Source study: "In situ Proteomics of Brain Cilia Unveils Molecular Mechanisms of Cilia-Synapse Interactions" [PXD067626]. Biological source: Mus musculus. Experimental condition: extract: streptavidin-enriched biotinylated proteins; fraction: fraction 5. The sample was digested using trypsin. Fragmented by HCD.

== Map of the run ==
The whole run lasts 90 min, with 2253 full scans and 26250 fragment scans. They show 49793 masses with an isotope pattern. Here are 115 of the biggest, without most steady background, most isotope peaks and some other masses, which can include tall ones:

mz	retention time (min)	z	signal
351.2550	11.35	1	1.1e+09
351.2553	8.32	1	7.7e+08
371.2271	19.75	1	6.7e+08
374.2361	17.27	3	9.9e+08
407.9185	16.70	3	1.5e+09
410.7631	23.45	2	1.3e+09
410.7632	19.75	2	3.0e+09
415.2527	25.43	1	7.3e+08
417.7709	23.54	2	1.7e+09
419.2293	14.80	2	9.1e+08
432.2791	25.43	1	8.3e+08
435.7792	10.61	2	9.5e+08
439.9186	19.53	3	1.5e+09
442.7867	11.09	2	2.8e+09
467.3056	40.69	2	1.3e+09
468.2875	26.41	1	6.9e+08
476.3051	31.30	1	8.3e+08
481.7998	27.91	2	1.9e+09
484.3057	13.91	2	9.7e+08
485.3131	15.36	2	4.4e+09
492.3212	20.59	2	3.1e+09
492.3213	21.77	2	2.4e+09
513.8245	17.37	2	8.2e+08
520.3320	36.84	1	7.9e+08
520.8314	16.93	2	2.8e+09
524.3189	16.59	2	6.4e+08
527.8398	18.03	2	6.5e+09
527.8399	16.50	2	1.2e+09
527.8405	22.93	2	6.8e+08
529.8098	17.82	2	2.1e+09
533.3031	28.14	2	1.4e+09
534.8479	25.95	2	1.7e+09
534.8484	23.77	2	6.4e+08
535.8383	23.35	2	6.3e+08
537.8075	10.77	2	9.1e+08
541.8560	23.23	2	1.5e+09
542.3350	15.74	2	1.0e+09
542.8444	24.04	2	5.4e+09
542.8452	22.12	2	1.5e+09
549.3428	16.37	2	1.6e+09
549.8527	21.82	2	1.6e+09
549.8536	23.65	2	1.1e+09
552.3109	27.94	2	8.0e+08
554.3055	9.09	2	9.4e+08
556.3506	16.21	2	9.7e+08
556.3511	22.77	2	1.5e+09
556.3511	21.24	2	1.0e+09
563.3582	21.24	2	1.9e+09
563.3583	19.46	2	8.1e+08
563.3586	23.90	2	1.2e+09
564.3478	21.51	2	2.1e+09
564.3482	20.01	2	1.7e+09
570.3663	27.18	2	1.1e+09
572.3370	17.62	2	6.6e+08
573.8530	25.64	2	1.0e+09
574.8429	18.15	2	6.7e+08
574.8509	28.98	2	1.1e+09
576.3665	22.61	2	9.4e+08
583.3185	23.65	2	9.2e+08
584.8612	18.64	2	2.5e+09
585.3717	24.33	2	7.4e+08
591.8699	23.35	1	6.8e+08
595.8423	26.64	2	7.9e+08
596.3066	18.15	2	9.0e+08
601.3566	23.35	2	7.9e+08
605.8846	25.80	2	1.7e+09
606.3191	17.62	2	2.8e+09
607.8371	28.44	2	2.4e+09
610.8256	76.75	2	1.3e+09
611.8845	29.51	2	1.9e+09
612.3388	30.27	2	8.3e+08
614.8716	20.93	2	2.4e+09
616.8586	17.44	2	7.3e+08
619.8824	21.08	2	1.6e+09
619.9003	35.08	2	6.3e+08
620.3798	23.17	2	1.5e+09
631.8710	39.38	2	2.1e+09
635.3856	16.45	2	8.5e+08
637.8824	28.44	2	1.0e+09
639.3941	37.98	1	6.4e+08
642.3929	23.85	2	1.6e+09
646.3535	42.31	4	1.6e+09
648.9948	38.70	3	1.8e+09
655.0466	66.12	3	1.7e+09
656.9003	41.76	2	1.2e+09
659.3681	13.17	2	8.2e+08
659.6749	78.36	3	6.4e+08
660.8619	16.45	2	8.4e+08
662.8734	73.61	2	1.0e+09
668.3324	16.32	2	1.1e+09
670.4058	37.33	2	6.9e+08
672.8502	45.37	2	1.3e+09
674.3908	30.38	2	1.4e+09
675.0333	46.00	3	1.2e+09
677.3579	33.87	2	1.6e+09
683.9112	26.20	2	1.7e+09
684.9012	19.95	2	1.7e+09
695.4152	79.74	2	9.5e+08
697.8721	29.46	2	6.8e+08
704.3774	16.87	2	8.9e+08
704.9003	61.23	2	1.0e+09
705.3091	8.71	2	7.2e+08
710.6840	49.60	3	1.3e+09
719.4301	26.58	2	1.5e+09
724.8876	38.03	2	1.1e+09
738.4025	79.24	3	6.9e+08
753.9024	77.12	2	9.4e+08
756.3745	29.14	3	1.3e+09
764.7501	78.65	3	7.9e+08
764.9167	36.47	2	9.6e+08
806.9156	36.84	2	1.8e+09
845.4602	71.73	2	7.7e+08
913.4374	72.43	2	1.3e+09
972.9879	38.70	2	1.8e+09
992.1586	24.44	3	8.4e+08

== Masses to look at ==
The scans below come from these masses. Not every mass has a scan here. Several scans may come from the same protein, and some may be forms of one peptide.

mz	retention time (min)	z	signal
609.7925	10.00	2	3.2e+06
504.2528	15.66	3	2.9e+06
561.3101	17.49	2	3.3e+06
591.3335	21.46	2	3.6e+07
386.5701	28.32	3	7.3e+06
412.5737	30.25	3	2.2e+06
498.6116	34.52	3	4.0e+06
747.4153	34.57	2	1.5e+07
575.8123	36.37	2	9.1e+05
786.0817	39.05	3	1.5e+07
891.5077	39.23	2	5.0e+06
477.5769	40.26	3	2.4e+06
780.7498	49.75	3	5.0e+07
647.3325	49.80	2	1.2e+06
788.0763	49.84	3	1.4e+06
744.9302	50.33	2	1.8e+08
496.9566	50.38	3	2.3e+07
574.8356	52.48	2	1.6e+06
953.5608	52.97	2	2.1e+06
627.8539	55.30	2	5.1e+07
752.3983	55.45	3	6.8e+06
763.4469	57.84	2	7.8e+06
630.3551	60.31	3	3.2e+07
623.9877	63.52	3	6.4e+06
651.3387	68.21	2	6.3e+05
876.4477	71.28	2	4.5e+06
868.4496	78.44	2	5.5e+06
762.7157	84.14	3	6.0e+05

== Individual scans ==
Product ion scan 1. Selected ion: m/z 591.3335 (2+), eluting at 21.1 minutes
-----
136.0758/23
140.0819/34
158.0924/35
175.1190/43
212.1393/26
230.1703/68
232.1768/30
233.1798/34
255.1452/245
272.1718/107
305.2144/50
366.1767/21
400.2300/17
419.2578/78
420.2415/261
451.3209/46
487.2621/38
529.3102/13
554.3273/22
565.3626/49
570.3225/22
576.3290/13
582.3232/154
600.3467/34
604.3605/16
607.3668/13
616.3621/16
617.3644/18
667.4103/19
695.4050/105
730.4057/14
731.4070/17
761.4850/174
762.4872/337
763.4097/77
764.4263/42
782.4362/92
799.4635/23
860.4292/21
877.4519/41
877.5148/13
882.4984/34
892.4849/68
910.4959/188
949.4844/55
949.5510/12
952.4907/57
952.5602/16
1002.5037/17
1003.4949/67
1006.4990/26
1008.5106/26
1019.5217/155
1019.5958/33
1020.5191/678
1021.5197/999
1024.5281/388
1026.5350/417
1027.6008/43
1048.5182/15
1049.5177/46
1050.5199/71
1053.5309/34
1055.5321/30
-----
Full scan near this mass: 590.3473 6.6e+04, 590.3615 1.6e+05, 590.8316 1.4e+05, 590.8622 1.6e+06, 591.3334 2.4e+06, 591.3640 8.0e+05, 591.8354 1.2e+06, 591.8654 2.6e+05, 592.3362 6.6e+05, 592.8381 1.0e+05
Possible identities:
1. [+304.2071]-NYLSQPR | 0.99
Labelled peaks:
136.0758	Imm-Y
158.0924	y1-NH3+
175.1190	y1+
255.1452	y2-NH3+
272.1718	y2+
305.2144	intact tag
400.2300	y3+
419.2578	b1+
487.2621	y4+
554.3273	a2+
582.3232	b2+
600.3467	y5+
667.4103	a3+
695.4050	b3+
763.4097	y6+
764.4263	b4-H2O+
782.4362	b4+
882.4984	a5+
892.4849	b5-H2O+
910.4959	b5+

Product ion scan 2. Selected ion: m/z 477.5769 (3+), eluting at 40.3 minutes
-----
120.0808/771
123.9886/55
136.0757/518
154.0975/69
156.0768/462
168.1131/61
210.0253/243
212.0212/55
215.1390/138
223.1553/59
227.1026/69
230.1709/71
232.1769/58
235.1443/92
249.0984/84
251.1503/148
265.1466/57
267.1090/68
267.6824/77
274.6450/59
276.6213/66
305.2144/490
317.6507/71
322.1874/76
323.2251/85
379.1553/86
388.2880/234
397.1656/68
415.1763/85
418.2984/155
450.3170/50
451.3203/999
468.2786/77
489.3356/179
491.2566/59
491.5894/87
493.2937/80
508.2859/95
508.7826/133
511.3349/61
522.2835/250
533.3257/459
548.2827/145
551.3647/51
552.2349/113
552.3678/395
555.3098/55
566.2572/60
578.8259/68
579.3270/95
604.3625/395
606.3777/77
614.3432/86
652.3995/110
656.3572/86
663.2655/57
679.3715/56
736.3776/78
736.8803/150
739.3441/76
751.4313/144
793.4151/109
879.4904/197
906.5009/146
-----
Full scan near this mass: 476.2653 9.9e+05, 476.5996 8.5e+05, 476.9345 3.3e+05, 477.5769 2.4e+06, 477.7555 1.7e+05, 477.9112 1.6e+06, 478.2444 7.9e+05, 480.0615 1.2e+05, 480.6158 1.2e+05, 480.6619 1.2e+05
Possible identities:
1. [+304.2071]-IDAFQHMQH | 0.99
Labelled peaks:
120.0808	Imm-F
156.0768	y1+
267.1090	y2-NH3+
276.6213	y4++
305.2144	intact tag
397.1656	y3-H2O+
415.1763	y3+
418.2984	b1+
508.7826	b6++
533.3257	b2+
552.2349	y4+
604.3625	b3+
663.2655	y5-NH3+
751.4313	b4+
879.4904	b5+

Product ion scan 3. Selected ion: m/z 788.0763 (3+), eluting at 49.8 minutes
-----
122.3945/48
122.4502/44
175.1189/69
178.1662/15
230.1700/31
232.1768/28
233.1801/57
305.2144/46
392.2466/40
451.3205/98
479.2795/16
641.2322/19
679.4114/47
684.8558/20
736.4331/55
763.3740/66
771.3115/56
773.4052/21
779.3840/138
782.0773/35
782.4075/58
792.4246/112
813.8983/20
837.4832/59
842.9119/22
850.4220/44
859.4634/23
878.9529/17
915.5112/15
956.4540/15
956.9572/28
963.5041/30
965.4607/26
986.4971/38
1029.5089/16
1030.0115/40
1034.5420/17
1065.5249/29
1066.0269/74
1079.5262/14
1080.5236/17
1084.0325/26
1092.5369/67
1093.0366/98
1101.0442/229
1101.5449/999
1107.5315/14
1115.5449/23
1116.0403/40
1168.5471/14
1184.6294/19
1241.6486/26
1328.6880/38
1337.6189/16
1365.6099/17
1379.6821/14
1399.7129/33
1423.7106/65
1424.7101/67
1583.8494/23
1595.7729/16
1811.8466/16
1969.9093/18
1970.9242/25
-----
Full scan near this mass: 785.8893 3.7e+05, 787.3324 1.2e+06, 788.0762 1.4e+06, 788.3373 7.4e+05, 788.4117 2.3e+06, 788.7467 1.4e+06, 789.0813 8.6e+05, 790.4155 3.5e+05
Possible identities:
1. [+304.2071]-SSQGDALASGPVETGPMK[+304.2071] with a sodium ion in place of a proton (+21.982 Da); the site is not settled | 0.90
Labelled peaks:
305.2144	intact tag
392.2466	b1+
451.3205	y1+
479.2795	b2+
679.4114	y3+
736.4331	y4+
779.3840	b5+
782.0773	precursor-H2O+++
782.4075	precursor-NH3+++
792.4246	y13++
837.4832	y5+
850.4220	b6+
963.5041	b7+
1034.5420	b8+
1184.6294	y8+
1241.6486	y9+
1328.6880	y10+
1399.7129	y11+
1583.8494	y13+

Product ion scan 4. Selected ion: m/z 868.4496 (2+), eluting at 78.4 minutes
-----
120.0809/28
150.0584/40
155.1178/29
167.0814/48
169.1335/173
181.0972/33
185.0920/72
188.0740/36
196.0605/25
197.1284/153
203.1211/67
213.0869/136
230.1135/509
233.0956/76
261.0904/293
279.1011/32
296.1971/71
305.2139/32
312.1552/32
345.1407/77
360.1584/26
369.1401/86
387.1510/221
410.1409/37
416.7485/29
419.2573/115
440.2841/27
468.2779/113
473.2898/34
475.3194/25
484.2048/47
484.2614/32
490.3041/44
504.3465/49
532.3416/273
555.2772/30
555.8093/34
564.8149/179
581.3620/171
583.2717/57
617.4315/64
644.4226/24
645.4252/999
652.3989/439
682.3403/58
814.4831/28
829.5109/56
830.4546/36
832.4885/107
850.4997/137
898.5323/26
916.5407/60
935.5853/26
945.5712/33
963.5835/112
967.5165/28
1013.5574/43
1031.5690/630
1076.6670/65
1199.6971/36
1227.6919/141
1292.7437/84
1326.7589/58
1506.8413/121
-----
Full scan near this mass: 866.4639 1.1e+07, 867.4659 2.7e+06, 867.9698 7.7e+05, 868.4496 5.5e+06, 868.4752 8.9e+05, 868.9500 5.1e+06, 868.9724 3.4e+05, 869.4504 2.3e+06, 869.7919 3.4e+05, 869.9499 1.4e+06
Possible identities:
1. [+304.2071]-NLLPSSDPVVMEM | 0.99
Labelled peaks:
150.0584	y1+
167.0814	int PS-H2O
169.1335	int PV-CO
185.0920	int PS
197.1284	int PV
213.0869	int DP
261.0904	y2-H2O+
279.1011	y2+
296.1971	int PVV
305.2139	intact tag
312.1552	int DPV
360.1584	int VME
387.1510	int PSSD
410.1409	y3+
419.2573	b1+
484.2048	int PSSDP
504.3465	a2+
532.3416	b2+
583.2717	int PSSDPV
617.4315	a3+
645.4252	b3+
829.5109	b5+
898.5323	b6-H2O+
916.5407	b6+
1013.5574	b7-H2O+
1031.5690	b7+
1199.6971	a9+
1227.6919	b9+
1326.7589	b10+

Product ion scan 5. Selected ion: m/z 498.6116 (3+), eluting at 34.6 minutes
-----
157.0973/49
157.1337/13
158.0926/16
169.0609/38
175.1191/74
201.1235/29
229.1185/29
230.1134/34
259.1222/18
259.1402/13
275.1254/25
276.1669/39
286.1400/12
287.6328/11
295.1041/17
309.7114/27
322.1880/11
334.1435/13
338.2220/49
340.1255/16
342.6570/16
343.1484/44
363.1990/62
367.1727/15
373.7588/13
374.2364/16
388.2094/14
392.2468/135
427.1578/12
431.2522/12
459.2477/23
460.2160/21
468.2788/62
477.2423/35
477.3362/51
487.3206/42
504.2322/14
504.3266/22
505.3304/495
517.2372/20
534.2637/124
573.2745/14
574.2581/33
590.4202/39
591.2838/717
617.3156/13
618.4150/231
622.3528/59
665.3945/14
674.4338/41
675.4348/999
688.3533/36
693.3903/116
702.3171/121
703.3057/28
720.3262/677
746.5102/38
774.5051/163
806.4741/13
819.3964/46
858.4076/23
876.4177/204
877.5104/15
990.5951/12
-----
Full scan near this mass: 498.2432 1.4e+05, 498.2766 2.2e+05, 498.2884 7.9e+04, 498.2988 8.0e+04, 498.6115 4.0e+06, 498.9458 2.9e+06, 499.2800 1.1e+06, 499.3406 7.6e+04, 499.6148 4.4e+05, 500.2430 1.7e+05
Possible identities:
1. [+304.2071]-SLIGVEGGNSTR | 0.99
Labelled peaks:
157.0973	int GV
158.0926	y1-NH3+
175.1191	y1+
201.1235	int VE-CO
229.1185	int VE
259.1222	y5-NH3++
259.1402	y2-NH3+
276.1669	y2+
286.1400	int GVE
287.6328	y6-NH3++
363.1990	y3+
392.2468	b1+
460.2160	y4-NH3+
477.2423	y4+
477.3362	a2+
487.3206	b2-H2O+
505.3304	b2+
517.2372	y5-NH3+
534.2637	y5+
573.2745	y6-H2O+
574.2581	y6-NH3+
590.4202	a3+
591.2838	y6+
618.4150	b3+
675.4348	b4+
702.3171	y7-H2O+
703.3057	y7-NH3+
720.3262	y7+
746.5102	a5+
774.5051	b5+
819.3964	y8+
858.4076	y9-H2O+
876.4177	y9+

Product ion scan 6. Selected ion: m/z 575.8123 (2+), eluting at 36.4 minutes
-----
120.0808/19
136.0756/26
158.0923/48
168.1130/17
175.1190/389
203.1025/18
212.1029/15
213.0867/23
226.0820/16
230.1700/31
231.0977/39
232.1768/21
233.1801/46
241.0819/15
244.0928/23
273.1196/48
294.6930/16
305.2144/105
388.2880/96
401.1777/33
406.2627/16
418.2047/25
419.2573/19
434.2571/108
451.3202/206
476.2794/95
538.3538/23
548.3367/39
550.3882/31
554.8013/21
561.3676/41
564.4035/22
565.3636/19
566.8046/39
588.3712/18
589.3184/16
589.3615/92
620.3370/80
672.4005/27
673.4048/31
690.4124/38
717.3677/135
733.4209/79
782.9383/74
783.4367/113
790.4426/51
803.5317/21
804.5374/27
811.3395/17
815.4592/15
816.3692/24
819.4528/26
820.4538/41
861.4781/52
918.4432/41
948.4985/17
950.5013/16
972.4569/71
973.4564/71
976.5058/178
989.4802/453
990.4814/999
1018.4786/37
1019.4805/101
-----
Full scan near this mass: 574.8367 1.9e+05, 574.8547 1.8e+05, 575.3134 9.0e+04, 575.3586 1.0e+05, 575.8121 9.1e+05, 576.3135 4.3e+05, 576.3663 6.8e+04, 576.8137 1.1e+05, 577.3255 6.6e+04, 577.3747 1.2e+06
Possible identities:
1. [+304.2071]-EWLGADR | 0.98
Labelled peaks:
158.0923	y1-NH3+
175.1190	y1+
244.0928	int GAD
273.1196	y2-NH3+
305.2144	intact tag
401.1777	y4-NH3+
406.2627	a1+
418.2047	y4+
434.2571	b1+
566.8046	precursor-H2O++
620.3370	b2+
717.3677	y6+
733.4209	b3+
790.4426	b4+
861.4781	b5+
976.5058	b6+

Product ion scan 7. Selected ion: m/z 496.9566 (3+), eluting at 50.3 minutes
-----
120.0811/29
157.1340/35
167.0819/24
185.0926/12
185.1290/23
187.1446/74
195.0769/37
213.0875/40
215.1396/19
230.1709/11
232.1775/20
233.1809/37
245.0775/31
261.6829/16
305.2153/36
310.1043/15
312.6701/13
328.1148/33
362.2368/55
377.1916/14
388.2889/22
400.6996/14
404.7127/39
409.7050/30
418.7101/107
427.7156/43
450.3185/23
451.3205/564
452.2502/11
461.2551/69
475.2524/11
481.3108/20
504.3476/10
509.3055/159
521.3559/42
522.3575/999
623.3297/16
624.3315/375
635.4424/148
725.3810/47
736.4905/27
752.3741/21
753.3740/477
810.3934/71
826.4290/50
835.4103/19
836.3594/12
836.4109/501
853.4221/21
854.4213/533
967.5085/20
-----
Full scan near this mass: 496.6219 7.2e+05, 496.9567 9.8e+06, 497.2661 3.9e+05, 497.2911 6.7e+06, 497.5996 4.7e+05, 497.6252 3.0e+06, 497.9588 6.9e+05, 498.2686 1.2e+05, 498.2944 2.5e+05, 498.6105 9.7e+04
Possible identities:
1. [+304.2071]-GFDETLAK[+304.2071] | 0.99
Labelled peaks:
120.0811	Imm-F
157.1340	int LA-CO
185.1290	int LA
187.1446	int TL-CO
215.1396	int TL
245.0775	int DE
261.6829	y2++
305.2153	intact tag
362.2368	b1+
451.3205	y1+
481.3108	a2+
504.3476	y2-H2O+
509.3055	b2+
522.3575	y2+
624.3315	b3+
635.4424	y3+
725.3810	a4+
736.4905	y4+
753.3740	b4+
826.4290	a5+
836.4109	b5-H2O+
854.4213	b5+
967.5085	b6+

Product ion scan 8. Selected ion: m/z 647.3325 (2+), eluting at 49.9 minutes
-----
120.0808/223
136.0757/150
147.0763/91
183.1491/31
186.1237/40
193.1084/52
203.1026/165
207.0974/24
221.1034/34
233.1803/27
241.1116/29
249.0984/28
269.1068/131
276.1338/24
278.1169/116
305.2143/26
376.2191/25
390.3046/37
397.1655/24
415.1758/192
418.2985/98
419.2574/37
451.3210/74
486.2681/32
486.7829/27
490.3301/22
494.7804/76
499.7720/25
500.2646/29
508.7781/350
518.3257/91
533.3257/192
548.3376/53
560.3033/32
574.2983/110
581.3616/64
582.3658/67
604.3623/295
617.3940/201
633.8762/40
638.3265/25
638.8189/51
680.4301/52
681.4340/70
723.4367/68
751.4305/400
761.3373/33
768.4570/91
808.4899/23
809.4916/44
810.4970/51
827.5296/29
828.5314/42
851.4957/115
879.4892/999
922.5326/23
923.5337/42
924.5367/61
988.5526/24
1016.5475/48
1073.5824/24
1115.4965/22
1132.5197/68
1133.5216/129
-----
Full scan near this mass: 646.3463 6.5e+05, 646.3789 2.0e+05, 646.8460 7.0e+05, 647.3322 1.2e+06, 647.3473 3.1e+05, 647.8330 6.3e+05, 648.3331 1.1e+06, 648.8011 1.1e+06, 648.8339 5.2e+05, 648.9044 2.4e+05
Compared with scan 2, this peptide measures about 137.06 Da lighter. Shared peaks include scan 2's b1+, b2+, b3+, b4+, b5+ and b6++. Shifted by that mass: scan 2's y3+ to 278.1169 (y2+ here), y4+ to 415.1758 (y3+ here).
Possible identities:
1. [+304.2071]-IDAFQHMQ | 0.99
Labelled peaks:
120.0808	Imm-F
147.0763	y1+
241.1116	int HM-CO
269.1068	int HM
276.1338	int FQ
278.1169	y2+
305.2143	intact tag
390.3046	a1+
397.1655	y3-H2O+
415.1758	y3+
418.2985	b1+
499.7720	b6-H2O++
500.2646	b6-NH3++
508.7781	b6++
533.3257	b2+
574.2983	b7++
604.3623	b3+
638.3265	precursor-H2O++
638.8189	precursor-NH3++
723.4367	a4+
751.4305	b4+
761.3373	y6+
851.4957	a5+
879.4892	b5+
988.5526	a6+
1016.5475	b6+

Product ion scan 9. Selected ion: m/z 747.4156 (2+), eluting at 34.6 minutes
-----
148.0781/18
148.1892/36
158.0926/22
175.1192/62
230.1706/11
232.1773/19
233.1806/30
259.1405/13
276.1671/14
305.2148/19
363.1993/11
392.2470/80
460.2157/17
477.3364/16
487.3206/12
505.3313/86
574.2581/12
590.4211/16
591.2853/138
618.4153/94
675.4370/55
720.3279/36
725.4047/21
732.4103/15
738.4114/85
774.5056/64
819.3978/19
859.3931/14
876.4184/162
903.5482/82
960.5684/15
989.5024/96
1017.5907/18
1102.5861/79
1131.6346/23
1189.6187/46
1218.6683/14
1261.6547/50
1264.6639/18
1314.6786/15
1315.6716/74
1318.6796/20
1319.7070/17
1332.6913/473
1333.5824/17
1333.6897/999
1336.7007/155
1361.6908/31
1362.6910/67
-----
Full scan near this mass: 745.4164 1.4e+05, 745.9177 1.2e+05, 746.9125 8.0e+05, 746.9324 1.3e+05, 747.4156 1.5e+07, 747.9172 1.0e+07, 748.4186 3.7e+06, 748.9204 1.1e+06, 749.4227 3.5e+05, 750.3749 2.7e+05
Same neutral mass as scan 5, at another charge and at about the same time. The peaks in common include scan 5's b5+, y1+, y2+, y3+, y6+, y7+, y8+ and y9+.
Possible identities:
1. [+304.2071]-SLIGVEGGNSTR | 0.99
Labelled peaks:
158.0926	y1-NH3+
175.1192	y1+
259.1405	y2-NH3+
276.1671	y2+
305.2148	intact tag
363.1993	y3+
392.2470	b1+
460.2157	y4-NH3+
477.3364	a2+
487.3206	b2-H2O+
505.3313	b2+
574.2581	y6-NH3+
590.4211	a3+
591.2853	y6+
618.4153	b3+
675.4370	b4+
720.3279	y7+
738.4114	precursor-H2O++
774.5056	b5+
819.3978	y8+
859.3931	y9-NH3+
876.4184	y9+
903.5482	b6+
960.5684	b7+
989.5024	y10+
1017.5907	b8+
1102.5861	y11+
1131.6346	b9+
1218.6683	b10+
1319.7070	b11+

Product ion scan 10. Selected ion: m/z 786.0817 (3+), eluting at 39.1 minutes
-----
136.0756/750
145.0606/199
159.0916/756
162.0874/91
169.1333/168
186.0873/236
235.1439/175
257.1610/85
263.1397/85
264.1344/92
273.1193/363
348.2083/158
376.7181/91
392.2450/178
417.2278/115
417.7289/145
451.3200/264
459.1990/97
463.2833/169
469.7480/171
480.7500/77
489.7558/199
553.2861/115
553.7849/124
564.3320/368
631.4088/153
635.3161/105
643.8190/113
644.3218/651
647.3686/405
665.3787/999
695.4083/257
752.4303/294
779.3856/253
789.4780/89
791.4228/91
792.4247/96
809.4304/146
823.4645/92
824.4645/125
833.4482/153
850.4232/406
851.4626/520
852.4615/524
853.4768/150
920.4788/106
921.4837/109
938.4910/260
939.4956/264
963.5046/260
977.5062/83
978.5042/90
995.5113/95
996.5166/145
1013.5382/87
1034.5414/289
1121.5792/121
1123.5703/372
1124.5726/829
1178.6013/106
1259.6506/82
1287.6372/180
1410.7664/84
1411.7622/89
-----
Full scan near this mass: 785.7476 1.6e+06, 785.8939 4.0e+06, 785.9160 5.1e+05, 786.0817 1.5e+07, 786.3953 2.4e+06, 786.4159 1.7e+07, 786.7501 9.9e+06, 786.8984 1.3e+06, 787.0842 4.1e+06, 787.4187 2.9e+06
Compared with scan 3, the neutral mass is about 5.98 Da lighter. The peaks in common include that scan's b1+, b5+, b6+, b7+, b8+ and y1+.
Possible identities:
1. [+304.2071]-SSQGDALASGPVETGPM[+15.9949]K[+304.2071] | 0.99
Labelled peaks:
273.1193	int SQG
348.2083	y3++
376.7181	y4++
392.2450	b1+
451.3200	y1+
631.4088	y3-CH4SO+
695.4083	y3+
752.4303	y4+
779.3856	b5+
789.4780	y5-CH4SO+
850.4232	b6+
853.4768	y5+
963.5046	b7+
1034.5414	b8+
1121.5792	b9+
1178.6013	b10+

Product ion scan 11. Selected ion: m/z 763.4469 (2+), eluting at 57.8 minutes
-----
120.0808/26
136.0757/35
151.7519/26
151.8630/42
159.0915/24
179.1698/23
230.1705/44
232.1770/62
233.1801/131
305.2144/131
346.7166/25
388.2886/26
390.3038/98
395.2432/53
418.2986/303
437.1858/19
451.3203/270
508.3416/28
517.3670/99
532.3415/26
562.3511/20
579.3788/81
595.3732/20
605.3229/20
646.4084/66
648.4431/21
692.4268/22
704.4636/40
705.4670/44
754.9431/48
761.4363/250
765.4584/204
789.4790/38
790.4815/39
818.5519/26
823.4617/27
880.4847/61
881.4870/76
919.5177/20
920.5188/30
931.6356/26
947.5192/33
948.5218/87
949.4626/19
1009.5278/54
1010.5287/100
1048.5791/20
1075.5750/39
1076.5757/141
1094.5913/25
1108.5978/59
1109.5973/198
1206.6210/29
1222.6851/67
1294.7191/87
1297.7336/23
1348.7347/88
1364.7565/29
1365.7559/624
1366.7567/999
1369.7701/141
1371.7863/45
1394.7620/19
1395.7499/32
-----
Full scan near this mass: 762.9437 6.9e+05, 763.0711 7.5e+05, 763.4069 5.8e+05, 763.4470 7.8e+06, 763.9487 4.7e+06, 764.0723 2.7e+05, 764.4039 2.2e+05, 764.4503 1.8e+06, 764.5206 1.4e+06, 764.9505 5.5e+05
Possible identities:
1. [+304.2071]-IVEDWQK[+304.2071] | 0.99
Labelled peaks:
159.0915	Imm-W
305.2144	intact tag
390.3038	a1+
418.2986	b1+
451.3203	y1+
517.3670	b2+
562.3511	y2-NH3+
579.3788	y2+
646.4084	b3+
761.4363	b4+
765.4584	y3+
880.4847	y4+
919.5177	a5+
947.5192	b5+
1009.5278	y5+
1075.5750	b6+
1108.5978	y6+

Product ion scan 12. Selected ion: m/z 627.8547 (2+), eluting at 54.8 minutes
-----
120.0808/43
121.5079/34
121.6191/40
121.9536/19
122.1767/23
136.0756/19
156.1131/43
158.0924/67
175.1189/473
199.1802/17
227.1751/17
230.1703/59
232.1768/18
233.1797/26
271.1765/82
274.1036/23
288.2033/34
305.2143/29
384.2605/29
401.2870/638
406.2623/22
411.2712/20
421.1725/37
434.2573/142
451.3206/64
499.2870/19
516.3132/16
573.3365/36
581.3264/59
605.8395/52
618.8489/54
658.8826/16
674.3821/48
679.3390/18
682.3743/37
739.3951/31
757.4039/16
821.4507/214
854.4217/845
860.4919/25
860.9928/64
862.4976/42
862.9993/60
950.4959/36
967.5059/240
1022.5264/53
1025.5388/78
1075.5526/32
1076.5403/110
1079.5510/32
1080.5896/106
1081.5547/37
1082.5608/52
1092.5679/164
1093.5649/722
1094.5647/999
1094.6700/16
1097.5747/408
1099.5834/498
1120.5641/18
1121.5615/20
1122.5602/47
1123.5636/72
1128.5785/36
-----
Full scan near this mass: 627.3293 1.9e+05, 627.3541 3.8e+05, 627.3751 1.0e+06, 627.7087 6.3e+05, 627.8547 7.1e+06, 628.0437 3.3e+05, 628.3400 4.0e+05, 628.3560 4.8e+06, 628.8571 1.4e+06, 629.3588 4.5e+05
Possible identities:
1. [+304.2071]-EFTGDILR | 0.99
Labelled peaks:
120.0808	Imm-F
158.0924	y1-NH3+
175.1189	y1+
199.1802	int IL-CO
227.1751	int IL
271.1765	y2-NH3+
274.1036	int TGD
288.2033	y2+
305.2143	intact tag
384.2605	y3-NH3+
401.2870	y3+
406.2623	a1+
421.1725	int FTGD
434.2573	b1+
499.2870	y4-NH3+
516.3132	y4+
573.3365	y5+
581.3264	b2+
618.8489	precursor-H2O++
674.3821	y6+
682.3743	b3+
739.3951	b4+
821.4507	y7+
854.4217	b5+
967.5059	b6+
1080.5896	b7+

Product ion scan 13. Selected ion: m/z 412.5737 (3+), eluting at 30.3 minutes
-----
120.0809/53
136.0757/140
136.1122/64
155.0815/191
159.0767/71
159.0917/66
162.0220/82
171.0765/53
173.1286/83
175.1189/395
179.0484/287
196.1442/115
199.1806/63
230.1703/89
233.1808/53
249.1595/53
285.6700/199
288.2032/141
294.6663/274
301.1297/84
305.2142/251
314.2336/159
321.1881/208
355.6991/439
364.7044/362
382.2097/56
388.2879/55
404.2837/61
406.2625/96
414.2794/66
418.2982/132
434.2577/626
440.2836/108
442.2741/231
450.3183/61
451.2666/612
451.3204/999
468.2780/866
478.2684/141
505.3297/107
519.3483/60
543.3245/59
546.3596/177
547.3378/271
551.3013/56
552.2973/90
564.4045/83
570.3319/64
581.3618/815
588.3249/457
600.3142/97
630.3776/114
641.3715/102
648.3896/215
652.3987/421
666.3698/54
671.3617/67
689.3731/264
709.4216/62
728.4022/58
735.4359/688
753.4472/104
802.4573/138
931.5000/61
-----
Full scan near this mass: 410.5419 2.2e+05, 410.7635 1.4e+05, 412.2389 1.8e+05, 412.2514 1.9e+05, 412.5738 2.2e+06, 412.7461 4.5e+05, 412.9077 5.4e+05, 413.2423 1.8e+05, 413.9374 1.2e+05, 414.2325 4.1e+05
Possible identities:
1. [+304.2071]-EITHYIR | 0.99
Labelled peaks:
136.0757	Imm-Y
175.1189	y1+
288.2032	y2+
294.6663	y4++
305.2142	intact tag
406.2625	a1+
434.2577	b1+
451.2666	y3+
519.3483	a2+
547.3378	b2+
588.3249	y4+
630.3776	b3-H2O+
648.3896	b3+
671.3617	y5-H2O+
689.3731	y5+
802.4573	y6+

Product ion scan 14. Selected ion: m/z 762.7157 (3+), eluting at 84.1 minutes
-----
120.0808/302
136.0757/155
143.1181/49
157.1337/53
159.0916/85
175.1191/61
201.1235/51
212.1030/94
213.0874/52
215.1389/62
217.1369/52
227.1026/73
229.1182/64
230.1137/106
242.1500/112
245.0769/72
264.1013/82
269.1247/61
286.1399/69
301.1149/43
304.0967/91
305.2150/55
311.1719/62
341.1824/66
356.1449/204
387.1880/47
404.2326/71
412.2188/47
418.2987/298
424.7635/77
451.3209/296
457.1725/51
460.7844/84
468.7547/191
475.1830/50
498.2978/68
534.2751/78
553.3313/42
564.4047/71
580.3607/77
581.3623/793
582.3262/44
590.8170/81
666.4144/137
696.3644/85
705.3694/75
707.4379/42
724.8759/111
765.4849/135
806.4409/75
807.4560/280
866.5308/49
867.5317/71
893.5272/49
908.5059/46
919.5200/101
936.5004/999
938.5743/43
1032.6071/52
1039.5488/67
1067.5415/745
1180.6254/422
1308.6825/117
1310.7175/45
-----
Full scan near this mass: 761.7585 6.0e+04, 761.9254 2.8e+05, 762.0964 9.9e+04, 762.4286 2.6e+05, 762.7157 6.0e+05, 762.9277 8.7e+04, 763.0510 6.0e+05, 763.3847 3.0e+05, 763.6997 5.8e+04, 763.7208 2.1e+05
Possible identities:
1. [+304.2071]-IYPEEMIQTGISAIDGMN | 0.90
Labelled peaks:
136.0757	Imm-Y
201.1235	int IS
212.1030	int QT-H2O
227.1026	int PE
229.1182	int ID
230.1137	int QT
242.1500	int IQ
264.1013	y2+
286.1399	int IDG
304.0967	y3-NH3+
305.2150	intact tag
356.1449	int PEE
387.1880	int SAID
418.2987	b1+
581.3623	b2+
807.4560	b4+
908.5059	a5+
936.5004	b5+
1039.5488	a6+
1067.5415	b6+
1180.6254	b7+
1308.6825	b8+

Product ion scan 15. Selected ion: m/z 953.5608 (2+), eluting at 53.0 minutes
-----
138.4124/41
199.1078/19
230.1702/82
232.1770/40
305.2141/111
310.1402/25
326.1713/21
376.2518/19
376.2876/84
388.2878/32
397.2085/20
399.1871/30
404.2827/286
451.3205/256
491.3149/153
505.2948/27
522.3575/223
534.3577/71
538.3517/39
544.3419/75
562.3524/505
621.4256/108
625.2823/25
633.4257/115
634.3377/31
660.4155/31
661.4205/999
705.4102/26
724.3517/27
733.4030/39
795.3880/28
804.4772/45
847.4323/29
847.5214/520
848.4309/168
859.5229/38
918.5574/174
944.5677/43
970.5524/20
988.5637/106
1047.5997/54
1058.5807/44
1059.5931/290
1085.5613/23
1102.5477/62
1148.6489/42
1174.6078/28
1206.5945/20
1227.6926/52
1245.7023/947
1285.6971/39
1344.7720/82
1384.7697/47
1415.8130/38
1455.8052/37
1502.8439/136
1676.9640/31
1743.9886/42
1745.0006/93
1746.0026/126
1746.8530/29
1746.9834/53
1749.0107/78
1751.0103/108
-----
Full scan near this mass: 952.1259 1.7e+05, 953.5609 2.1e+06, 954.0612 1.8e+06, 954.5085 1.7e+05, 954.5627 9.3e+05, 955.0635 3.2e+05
Possible identities:
1. [+304.2071]-VSAVPTEAPEVAK[+304.2071] | 0.99
Labelled peaks:
199.1078	int PT
305.2141	intact tag
326.1713	int PEV
376.2876	a1+
397.2085	int APEV
399.1871	int PTEA
404.2827	b1+
451.3205	y1+
491.3149	b2+
522.3575	y2+
534.3577	a3+
544.3419	b3-H2O+
562.3524	b3+
621.4256	y3+
625.2823	int PTEAPE
633.4257	a4+
661.4205	b4+
847.5214	y5+
859.5229	b6+
918.5574	y6+
970.5524	b7-H2O+
988.5637	b7+
1047.5997	y7+
1059.5931	b8+
1148.6489	y8+
1227.6926	y9-H2O+
1245.7023	y9+
1285.6971	b10+
1344.7720	y10+
1384.7697	b11+
1415.8130	y11+
1455.8052	b12+
1502.8439	y12+

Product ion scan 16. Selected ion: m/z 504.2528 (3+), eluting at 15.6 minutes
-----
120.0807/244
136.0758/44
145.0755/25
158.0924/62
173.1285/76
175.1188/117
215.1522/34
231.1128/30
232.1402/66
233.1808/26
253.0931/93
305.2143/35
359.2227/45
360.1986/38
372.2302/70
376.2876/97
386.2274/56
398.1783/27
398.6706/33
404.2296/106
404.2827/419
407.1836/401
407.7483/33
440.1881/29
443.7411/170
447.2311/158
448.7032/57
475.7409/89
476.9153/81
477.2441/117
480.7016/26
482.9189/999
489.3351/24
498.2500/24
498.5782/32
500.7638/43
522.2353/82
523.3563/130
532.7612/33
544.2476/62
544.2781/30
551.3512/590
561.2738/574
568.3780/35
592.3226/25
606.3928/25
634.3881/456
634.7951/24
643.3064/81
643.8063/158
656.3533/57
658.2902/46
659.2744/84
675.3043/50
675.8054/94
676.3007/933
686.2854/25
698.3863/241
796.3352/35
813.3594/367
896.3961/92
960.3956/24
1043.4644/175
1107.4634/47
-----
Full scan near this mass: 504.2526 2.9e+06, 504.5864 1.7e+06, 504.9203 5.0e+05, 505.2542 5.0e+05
Possible identities:
1. [+304.2071]-VFM[+15.9949]HDNSQGR | 0.99
Labelled peaks:
120.0807	Imm-F
158.0924	y1-NH3+
175.1188	y1+
232.1402	y2+
253.0931	int HD
305.2143	intact tag
360.1986	y3+
376.2876	a1+
398.1783	y7-H2O++
398.6706	y7-NH3++
404.2827	b1+
407.1836	y7++
447.2311	y4+
448.7032	y8-CH4SO++
475.7409	b5++
480.7016	y8++
482.9189	precursor-CH4SO+++
498.2500	precursor-H2O+++
498.5782	precursor-NH3+++
523.3563	a2+
532.7612	b6++
544.2476	y5-NH3+
551.3512	b2+
561.2738	y5+
634.3881	b3-CH4SO+
658.2902	y6-H2O+
659.2744	y6-NH3+
676.3007	y6+
698.3863	b3+
796.3352	y7-NH3+
813.3594	y7+
896.3961	y8-CH4SO+
960.3956	y8+
1043.4644	y9-CH4SO+
1107.4634	y9+

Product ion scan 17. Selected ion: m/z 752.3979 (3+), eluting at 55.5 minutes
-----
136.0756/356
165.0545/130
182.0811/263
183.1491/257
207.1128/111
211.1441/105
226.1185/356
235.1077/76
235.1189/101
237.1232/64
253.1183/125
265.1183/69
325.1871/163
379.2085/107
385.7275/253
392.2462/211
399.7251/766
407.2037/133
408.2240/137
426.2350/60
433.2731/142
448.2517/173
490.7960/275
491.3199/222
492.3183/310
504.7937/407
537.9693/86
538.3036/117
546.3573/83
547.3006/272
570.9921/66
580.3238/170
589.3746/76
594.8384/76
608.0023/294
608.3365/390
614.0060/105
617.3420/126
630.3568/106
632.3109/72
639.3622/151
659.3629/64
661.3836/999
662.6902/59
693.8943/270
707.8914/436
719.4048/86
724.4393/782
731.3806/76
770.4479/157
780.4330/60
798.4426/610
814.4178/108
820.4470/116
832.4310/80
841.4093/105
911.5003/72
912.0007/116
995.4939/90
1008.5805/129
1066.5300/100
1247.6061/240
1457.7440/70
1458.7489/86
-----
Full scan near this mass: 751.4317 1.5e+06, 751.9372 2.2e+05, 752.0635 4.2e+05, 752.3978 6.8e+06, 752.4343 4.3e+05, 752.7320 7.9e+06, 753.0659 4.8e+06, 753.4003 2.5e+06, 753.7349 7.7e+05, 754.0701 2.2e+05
Possible identities:
1. [+304.2071]-QLDHPLPTAHPQVTYAY | 0.99
Labelled peaks:
136.0756	Imm-Y
182.0811	y1+
183.1491	int PL-CO
211.1441	int PL
226.1185	int PQ
235.1077	y2-H2O+
235.1189	int HP
237.1232	int TY-CO
253.1183	y2+
265.1183	int TY
325.1871	int PQV
399.7251	b4++
407.2037	int PTAH
426.2350	int PQVT
433.2731	b1+
448.2517	b5++
504.7937	b6++
546.3573	b2+
594.8384	b8-H2O++
617.3420	int PLPTAH
630.3568	b9-H2O++
632.3109	int PTAHPQ
639.3622	b9++
661.3836	b3+
707.8914	b10++
770.4479	a4+
780.4330	b4-H2O+
798.4426	b4+
820.4470	b12++
841.4093	y7+
911.5003	b14-H2O++
912.0007	b14-NH3++
1008.5805	b6+
1247.6061	y11+
1457.7440	y13+
1458.7489	y13+ M+1

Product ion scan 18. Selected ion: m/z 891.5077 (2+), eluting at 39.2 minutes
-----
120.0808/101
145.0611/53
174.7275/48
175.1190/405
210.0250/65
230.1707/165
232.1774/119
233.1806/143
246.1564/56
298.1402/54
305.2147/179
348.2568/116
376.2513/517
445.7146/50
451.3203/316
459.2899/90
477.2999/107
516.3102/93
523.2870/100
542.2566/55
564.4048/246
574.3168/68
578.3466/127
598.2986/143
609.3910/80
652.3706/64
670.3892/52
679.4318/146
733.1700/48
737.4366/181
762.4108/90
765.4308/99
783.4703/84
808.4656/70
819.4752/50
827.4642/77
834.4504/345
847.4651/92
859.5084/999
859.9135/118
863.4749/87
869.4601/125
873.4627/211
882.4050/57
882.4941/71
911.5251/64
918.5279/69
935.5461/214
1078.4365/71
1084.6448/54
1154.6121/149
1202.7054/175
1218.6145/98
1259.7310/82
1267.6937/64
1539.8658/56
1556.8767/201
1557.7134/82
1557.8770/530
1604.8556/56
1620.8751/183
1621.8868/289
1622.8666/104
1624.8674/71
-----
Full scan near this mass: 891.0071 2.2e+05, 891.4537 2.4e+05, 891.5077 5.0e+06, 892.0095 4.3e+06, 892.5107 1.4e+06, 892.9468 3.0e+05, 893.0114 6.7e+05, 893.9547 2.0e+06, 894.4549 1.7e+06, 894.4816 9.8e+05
Possible identities:
1. [+304.2071]-AM[+15.9949]GPGIQQDIK[+304.2071] | 0.99
Labelled peaks:
305.2147	intact tag
348.2568	a1+
376.2513	b1+
451.3203	y1+
459.2899	b2-CH4SO+
516.3102	y6-NH3++
523.2870	b2+
564.4048	y2+
670.3892	b5-CH4SO+
679.4318	y3+
783.4703	b6-CH4SO+
819.4752	a6+
847.4651	b6+
859.5084	precursor-CH4SO++
882.4941	precursor-H2O++
911.5251	b7-CH4SO+
918.5279	y5-NH3+
935.5461	y5+
1154.6121	b9-CH4SO+
1202.7054	y8+
1218.6145	b9+
1259.7310	y9+
1267.6937	b10-CH4SO+

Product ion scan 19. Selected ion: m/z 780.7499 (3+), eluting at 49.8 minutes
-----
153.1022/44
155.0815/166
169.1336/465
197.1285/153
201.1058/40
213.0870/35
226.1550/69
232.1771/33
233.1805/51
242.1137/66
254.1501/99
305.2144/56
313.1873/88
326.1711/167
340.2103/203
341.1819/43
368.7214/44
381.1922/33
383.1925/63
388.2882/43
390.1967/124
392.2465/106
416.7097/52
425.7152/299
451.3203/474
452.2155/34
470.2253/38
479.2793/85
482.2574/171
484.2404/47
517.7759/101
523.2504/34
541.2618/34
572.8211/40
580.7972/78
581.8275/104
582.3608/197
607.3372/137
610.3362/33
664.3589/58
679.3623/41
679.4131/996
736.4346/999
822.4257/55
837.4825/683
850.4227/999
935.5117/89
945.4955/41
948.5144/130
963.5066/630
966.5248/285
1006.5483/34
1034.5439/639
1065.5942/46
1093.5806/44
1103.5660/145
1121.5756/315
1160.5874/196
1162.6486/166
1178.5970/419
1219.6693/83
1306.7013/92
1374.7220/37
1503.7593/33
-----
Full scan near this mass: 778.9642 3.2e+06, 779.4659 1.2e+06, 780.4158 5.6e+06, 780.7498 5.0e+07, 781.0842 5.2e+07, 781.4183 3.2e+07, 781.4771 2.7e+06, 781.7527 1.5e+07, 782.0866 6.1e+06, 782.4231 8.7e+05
Against scan 10, this peptide measures about 16.00 Da lighter. Recurring here: that scan's b1+, b6+, b7+, b8+, b9+, b10+ and y1+. Shifted by that mass, divided by the ion's charge: that scan's y3+ to 679.4131, y3++ to 340.2103, y4+ to 736.4346, y4++ to 368.7214, y5+ to 837.4825.
Possible identities:
1. [+304.2071]-SSQGDALASGPVETGPMK[+304.2071] | 0.99
Labelled peaks:
155.0815	int GP
169.1336	int PV-CO
197.1285	int PV
242.1137	int SGP
254.1501	int GPV
305.2144	intact tag
326.1711	int PVE
340.2103	y3++
341.1819	int SGPV
368.7214	y4++
383.1925	int GPVE
392.2465	b1+
451.3203	y1+
479.2793	b2+
484.2404	int PVETG
572.8211	y8-H2O++
581.8275	y8++
582.3608	y2+
607.3372	b3+
610.3362	y9++
664.3589	b4+
679.4131	y3+
736.4346	y4+
822.4257	a6+
837.4825	y5+
850.4227	b6+
935.5117	a7+
945.4955	b7-H2O+
948.5144	y6-H2O+
963.5066	b7+
966.5248	y6+
1006.5483	a8+
1034.5439	b8+
1065.5942	y7+
1093.5806	a9+
1103.5660	b9-H2O+
1121.5756	b9+
1160.5874	b10-H2O+
1162.6486	y8+
1178.5970	b10+
1219.6693	y9+
1306.7013	y10+
1374.7220	b12+
1503.7593	b13+

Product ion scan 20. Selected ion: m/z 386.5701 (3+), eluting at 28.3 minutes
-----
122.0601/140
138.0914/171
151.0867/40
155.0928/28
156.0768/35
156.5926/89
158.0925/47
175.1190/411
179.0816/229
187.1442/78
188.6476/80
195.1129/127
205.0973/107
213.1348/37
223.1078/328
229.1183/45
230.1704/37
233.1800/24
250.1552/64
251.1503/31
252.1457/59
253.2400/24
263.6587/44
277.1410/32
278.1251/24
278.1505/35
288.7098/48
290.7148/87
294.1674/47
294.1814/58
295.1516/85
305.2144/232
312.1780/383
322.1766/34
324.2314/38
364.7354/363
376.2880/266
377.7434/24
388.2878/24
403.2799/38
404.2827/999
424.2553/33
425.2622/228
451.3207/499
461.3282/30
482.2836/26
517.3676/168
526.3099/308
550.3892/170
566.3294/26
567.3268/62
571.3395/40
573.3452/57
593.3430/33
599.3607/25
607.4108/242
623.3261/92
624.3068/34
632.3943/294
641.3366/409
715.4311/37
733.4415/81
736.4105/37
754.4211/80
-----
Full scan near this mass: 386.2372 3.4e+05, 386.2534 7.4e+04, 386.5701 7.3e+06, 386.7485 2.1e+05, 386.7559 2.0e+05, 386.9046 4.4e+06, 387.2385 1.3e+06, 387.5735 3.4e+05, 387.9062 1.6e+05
Possible identities:
1. [+304.2071]-VIDTLHR | 0.99
Labelled peaks:
156.5926	y2++
158.0925	y1-NH3+
175.1190	y1+
213.1348	y3++
229.1183	int ID
251.1503	int LH
252.1457	y6+++
263.6587	y4++
294.1674	y2-H2O+
295.1516	y2-NH3+
305.2144	intact tag
312.1780	y2+
376.2880	a1+
404.2827	b1+
425.2622	y3+
517.3676	b2+
526.3099	y4+
623.3261	y5-H2O+
624.3068	y5-NH3+
632.3943	b3+
641.3366	y5+
715.4311	b4-H2O+
733.4415	b4+
736.4105	y6-H2O+
754.4211	y6+

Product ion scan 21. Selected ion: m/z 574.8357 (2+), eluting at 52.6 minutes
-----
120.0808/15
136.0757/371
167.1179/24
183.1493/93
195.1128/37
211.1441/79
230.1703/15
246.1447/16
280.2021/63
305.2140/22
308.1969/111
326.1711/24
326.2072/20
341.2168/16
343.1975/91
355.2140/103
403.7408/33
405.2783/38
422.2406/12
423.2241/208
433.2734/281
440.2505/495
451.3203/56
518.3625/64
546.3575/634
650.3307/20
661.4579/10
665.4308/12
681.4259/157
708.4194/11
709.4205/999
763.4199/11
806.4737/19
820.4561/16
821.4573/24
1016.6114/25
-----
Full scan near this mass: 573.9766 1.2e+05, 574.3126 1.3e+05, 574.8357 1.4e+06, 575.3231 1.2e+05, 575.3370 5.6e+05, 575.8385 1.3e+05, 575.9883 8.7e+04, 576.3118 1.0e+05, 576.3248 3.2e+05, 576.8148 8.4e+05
Possible identities:
1. [+304.2071]-QIYPPIN | 0.99
Labelled peaks:
136.0757	Imm-Y
167.1179	int PP-CO
183.1493	int PI-CO
195.1128	int PP
211.1441	int PI
246.1447	y2+
305.2140	intact tag
308.1969	int PPI
326.1711	y3-NH3+
343.1975	y3+
405.2783	a1+
422.2406	y4-H2O+
423.2241	y4-NH3+
433.2734	b1+
440.2505	y4+
518.3625	a2+
546.3575	b2+
681.4259	a3+
709.4205	b3+
806.4737	b4+
1016.6114	b6+

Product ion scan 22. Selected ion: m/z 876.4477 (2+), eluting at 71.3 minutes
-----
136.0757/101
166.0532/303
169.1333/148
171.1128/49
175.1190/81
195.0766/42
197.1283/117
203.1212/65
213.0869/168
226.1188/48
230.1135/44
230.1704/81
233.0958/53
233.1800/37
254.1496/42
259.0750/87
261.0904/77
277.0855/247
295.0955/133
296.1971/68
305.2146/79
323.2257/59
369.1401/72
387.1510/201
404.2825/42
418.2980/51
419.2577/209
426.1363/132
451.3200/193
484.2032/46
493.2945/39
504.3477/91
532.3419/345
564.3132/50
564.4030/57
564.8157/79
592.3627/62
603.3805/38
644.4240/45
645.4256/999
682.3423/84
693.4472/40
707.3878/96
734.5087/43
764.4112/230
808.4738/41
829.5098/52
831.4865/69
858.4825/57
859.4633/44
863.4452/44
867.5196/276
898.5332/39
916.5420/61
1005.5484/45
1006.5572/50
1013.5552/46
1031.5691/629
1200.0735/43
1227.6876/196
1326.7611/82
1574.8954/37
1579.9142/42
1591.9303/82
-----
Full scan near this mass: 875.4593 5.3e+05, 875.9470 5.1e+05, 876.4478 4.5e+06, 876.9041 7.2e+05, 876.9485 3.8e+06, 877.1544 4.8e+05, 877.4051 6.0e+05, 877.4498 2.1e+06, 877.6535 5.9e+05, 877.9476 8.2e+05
Compared with scan 4, the neutral mass is about 16.00 Da heavier. Recurring here: that scan's b1+, b2+, b3+, b5+, b6+, b7+, b9+ and b10+. Shifted by that mass: scan 4's y1+ to 166.0532, y2+ to 295.0955, y3+ to 426.1363.
Possible identities:
1. [+304.2071]-NLLPSSDPVVMEM[+15.9949] | 0.99
Labelled peaks:
166.0532	y1+
169.1333	int PV-CO
197.1283	int PV
213.0869	int DP
233.0958	int ME-CO
261.0904	int ME
277.0855	y2-H2O+
295.0955	y2+
296.1971	int PVV
305.2146	intact tag
387.1510	int PSSD
419.2577	b1+
426.1363	y3+
484.2032	int PSSDP
504.3477	a2+
532.3419	b2+
645.4256	b3+
829.5098	b5+
898.5332	b6-H2O+
916.5420	b6+
1013.5552	b7-H2O+
1031.5691	b7+
1227.6876	b9+
1326.7611	b10+

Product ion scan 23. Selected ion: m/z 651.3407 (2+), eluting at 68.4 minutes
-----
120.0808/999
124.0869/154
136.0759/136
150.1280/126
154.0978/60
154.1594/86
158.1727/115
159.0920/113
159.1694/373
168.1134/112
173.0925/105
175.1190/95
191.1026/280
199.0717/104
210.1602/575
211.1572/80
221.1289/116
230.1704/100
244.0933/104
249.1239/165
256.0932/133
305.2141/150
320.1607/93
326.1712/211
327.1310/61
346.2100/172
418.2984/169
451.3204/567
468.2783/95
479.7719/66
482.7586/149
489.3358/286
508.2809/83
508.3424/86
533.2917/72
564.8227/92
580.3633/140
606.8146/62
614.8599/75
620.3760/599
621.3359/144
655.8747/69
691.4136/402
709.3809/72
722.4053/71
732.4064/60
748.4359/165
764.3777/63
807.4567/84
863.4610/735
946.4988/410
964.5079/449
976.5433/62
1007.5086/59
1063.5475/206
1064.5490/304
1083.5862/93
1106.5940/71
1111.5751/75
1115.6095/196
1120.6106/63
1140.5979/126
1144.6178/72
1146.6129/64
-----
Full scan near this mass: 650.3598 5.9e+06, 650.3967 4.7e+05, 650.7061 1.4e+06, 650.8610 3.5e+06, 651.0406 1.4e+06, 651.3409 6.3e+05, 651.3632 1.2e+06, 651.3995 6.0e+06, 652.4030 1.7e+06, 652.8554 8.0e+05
Possible identities:
1. [+304.2071]-LAMAGDTFTA | 0.99
Labelled peaks:
120.0808	Imm-F
173.0925	y2-H2O+
191.1026	y2+
221.1289	int TF-CO
244.0933	int AGD
249.1239	int TF
305.2141	intact tag
320.1607	y3-H2O+
418.2984	b1+
489.3358	b2+
620.3760	b3+
691.4136	b4+
748.4359	b5+
863.4610	b6+
946.4988	b7-H2O+
964.5079	b7+
1083.5862	a8+
1111.5751	b8+

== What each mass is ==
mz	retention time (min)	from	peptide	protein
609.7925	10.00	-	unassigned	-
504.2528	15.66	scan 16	[+304.2071]-VFM[+15.9949]HDNSQGR	Mtor
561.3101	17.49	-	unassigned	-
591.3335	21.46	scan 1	[+304.2071]-NYLSQPR	Atp6v1b2
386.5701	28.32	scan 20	[+304.2071]-VIDTLHR	Armt1
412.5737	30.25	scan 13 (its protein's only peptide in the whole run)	[+304.2071]-EITHYIR	Map3k4 (rests on one peptide)
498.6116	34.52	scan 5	[+304.2071]-SLIGVEGGNSTR	Mtor
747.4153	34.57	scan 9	[+304.2071]-SLIGVEGGNSTR	Mtor
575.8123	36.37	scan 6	[+304.2071]-EWLGADR	Mtor
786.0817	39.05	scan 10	[+304.2071]-SSQGDALASGPVETGPM[+15.9949]K[+304.2071]	Mtor
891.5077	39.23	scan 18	[+304.2071]-AM[+15.9949]GPGIQQDIK[+304.2071]	Mtor
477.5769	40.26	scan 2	[+304.2071]-IDAFQHMQH	Mtor
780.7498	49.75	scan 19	[+304.2071]-SSQGDALASGPVETGPMK[+304.2071]	Mtor
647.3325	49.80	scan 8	[+304.2071]-IDAFQHMQ	Mtor
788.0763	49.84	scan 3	[+304.2071]-SSQGDALASGPVETGPMK[+304.2071] and a sodium ion in place of a proton (+21.982 Da), position not fixed by the fragments	Mtor
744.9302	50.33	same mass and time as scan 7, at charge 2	[+304.2071]-GFDETLAK[+304.2071]	Mtor
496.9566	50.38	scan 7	[+304.2071]-GFDETLAK[+304.2071]	Mtor
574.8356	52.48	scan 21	[+304.2071]-QIYPPIN	Atp6v1b2
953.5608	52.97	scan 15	[+304.2071]-VSAVPTEAPEVAK[+304.2071]	Unc13a
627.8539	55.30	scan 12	[+304.2071]-EFTGDILR	Atp6v1b2 (or a close relative)
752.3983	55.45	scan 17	[+304.2071]-QLDHPLPTAHPQVTYAY	Mtor
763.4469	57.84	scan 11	[+304.2071]-IVEDWQK[+304.2071]	Mtor
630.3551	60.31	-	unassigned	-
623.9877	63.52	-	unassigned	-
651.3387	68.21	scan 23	[+304.2071]-LAMAGDTFTA	Mtor
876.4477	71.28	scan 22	[+304.2071]-NLLPSSDPVVMEM[+15.9949]	Mtor
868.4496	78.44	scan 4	[+304.2071]-NLLPSSDPVVMEM	Mtor
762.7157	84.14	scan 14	[+304.2071]-IYPEEMIQTGISAIDGMN	Atp6v1b2

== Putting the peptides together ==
- Scans 1, 12, 14 and 21: 4 peptides of V-type proton ATPase subunit B, brain isoform (Atp6v1b2, P62814). These scans cover residues 38-44, 113-120, 164-181 and 387-393 of its 511 residues. 1 of the peptides could also come from a close relative.
- Scans 2, 3, 4, 5, 6, 7, 8, 9, 10, 11, 16, 17, 18, 19, 22 and 23: 12 peptides of Serine/threonine-protein kinase mTOR (Mtor, Q9JLN9). These scans cover residues 92-103, 113-125, 133-142, 154-160, 244-251, 492-502, 1081-1090, 1239-1256, 1629-1635, 1684-1700 and 1711-1719 of its 2549 residues.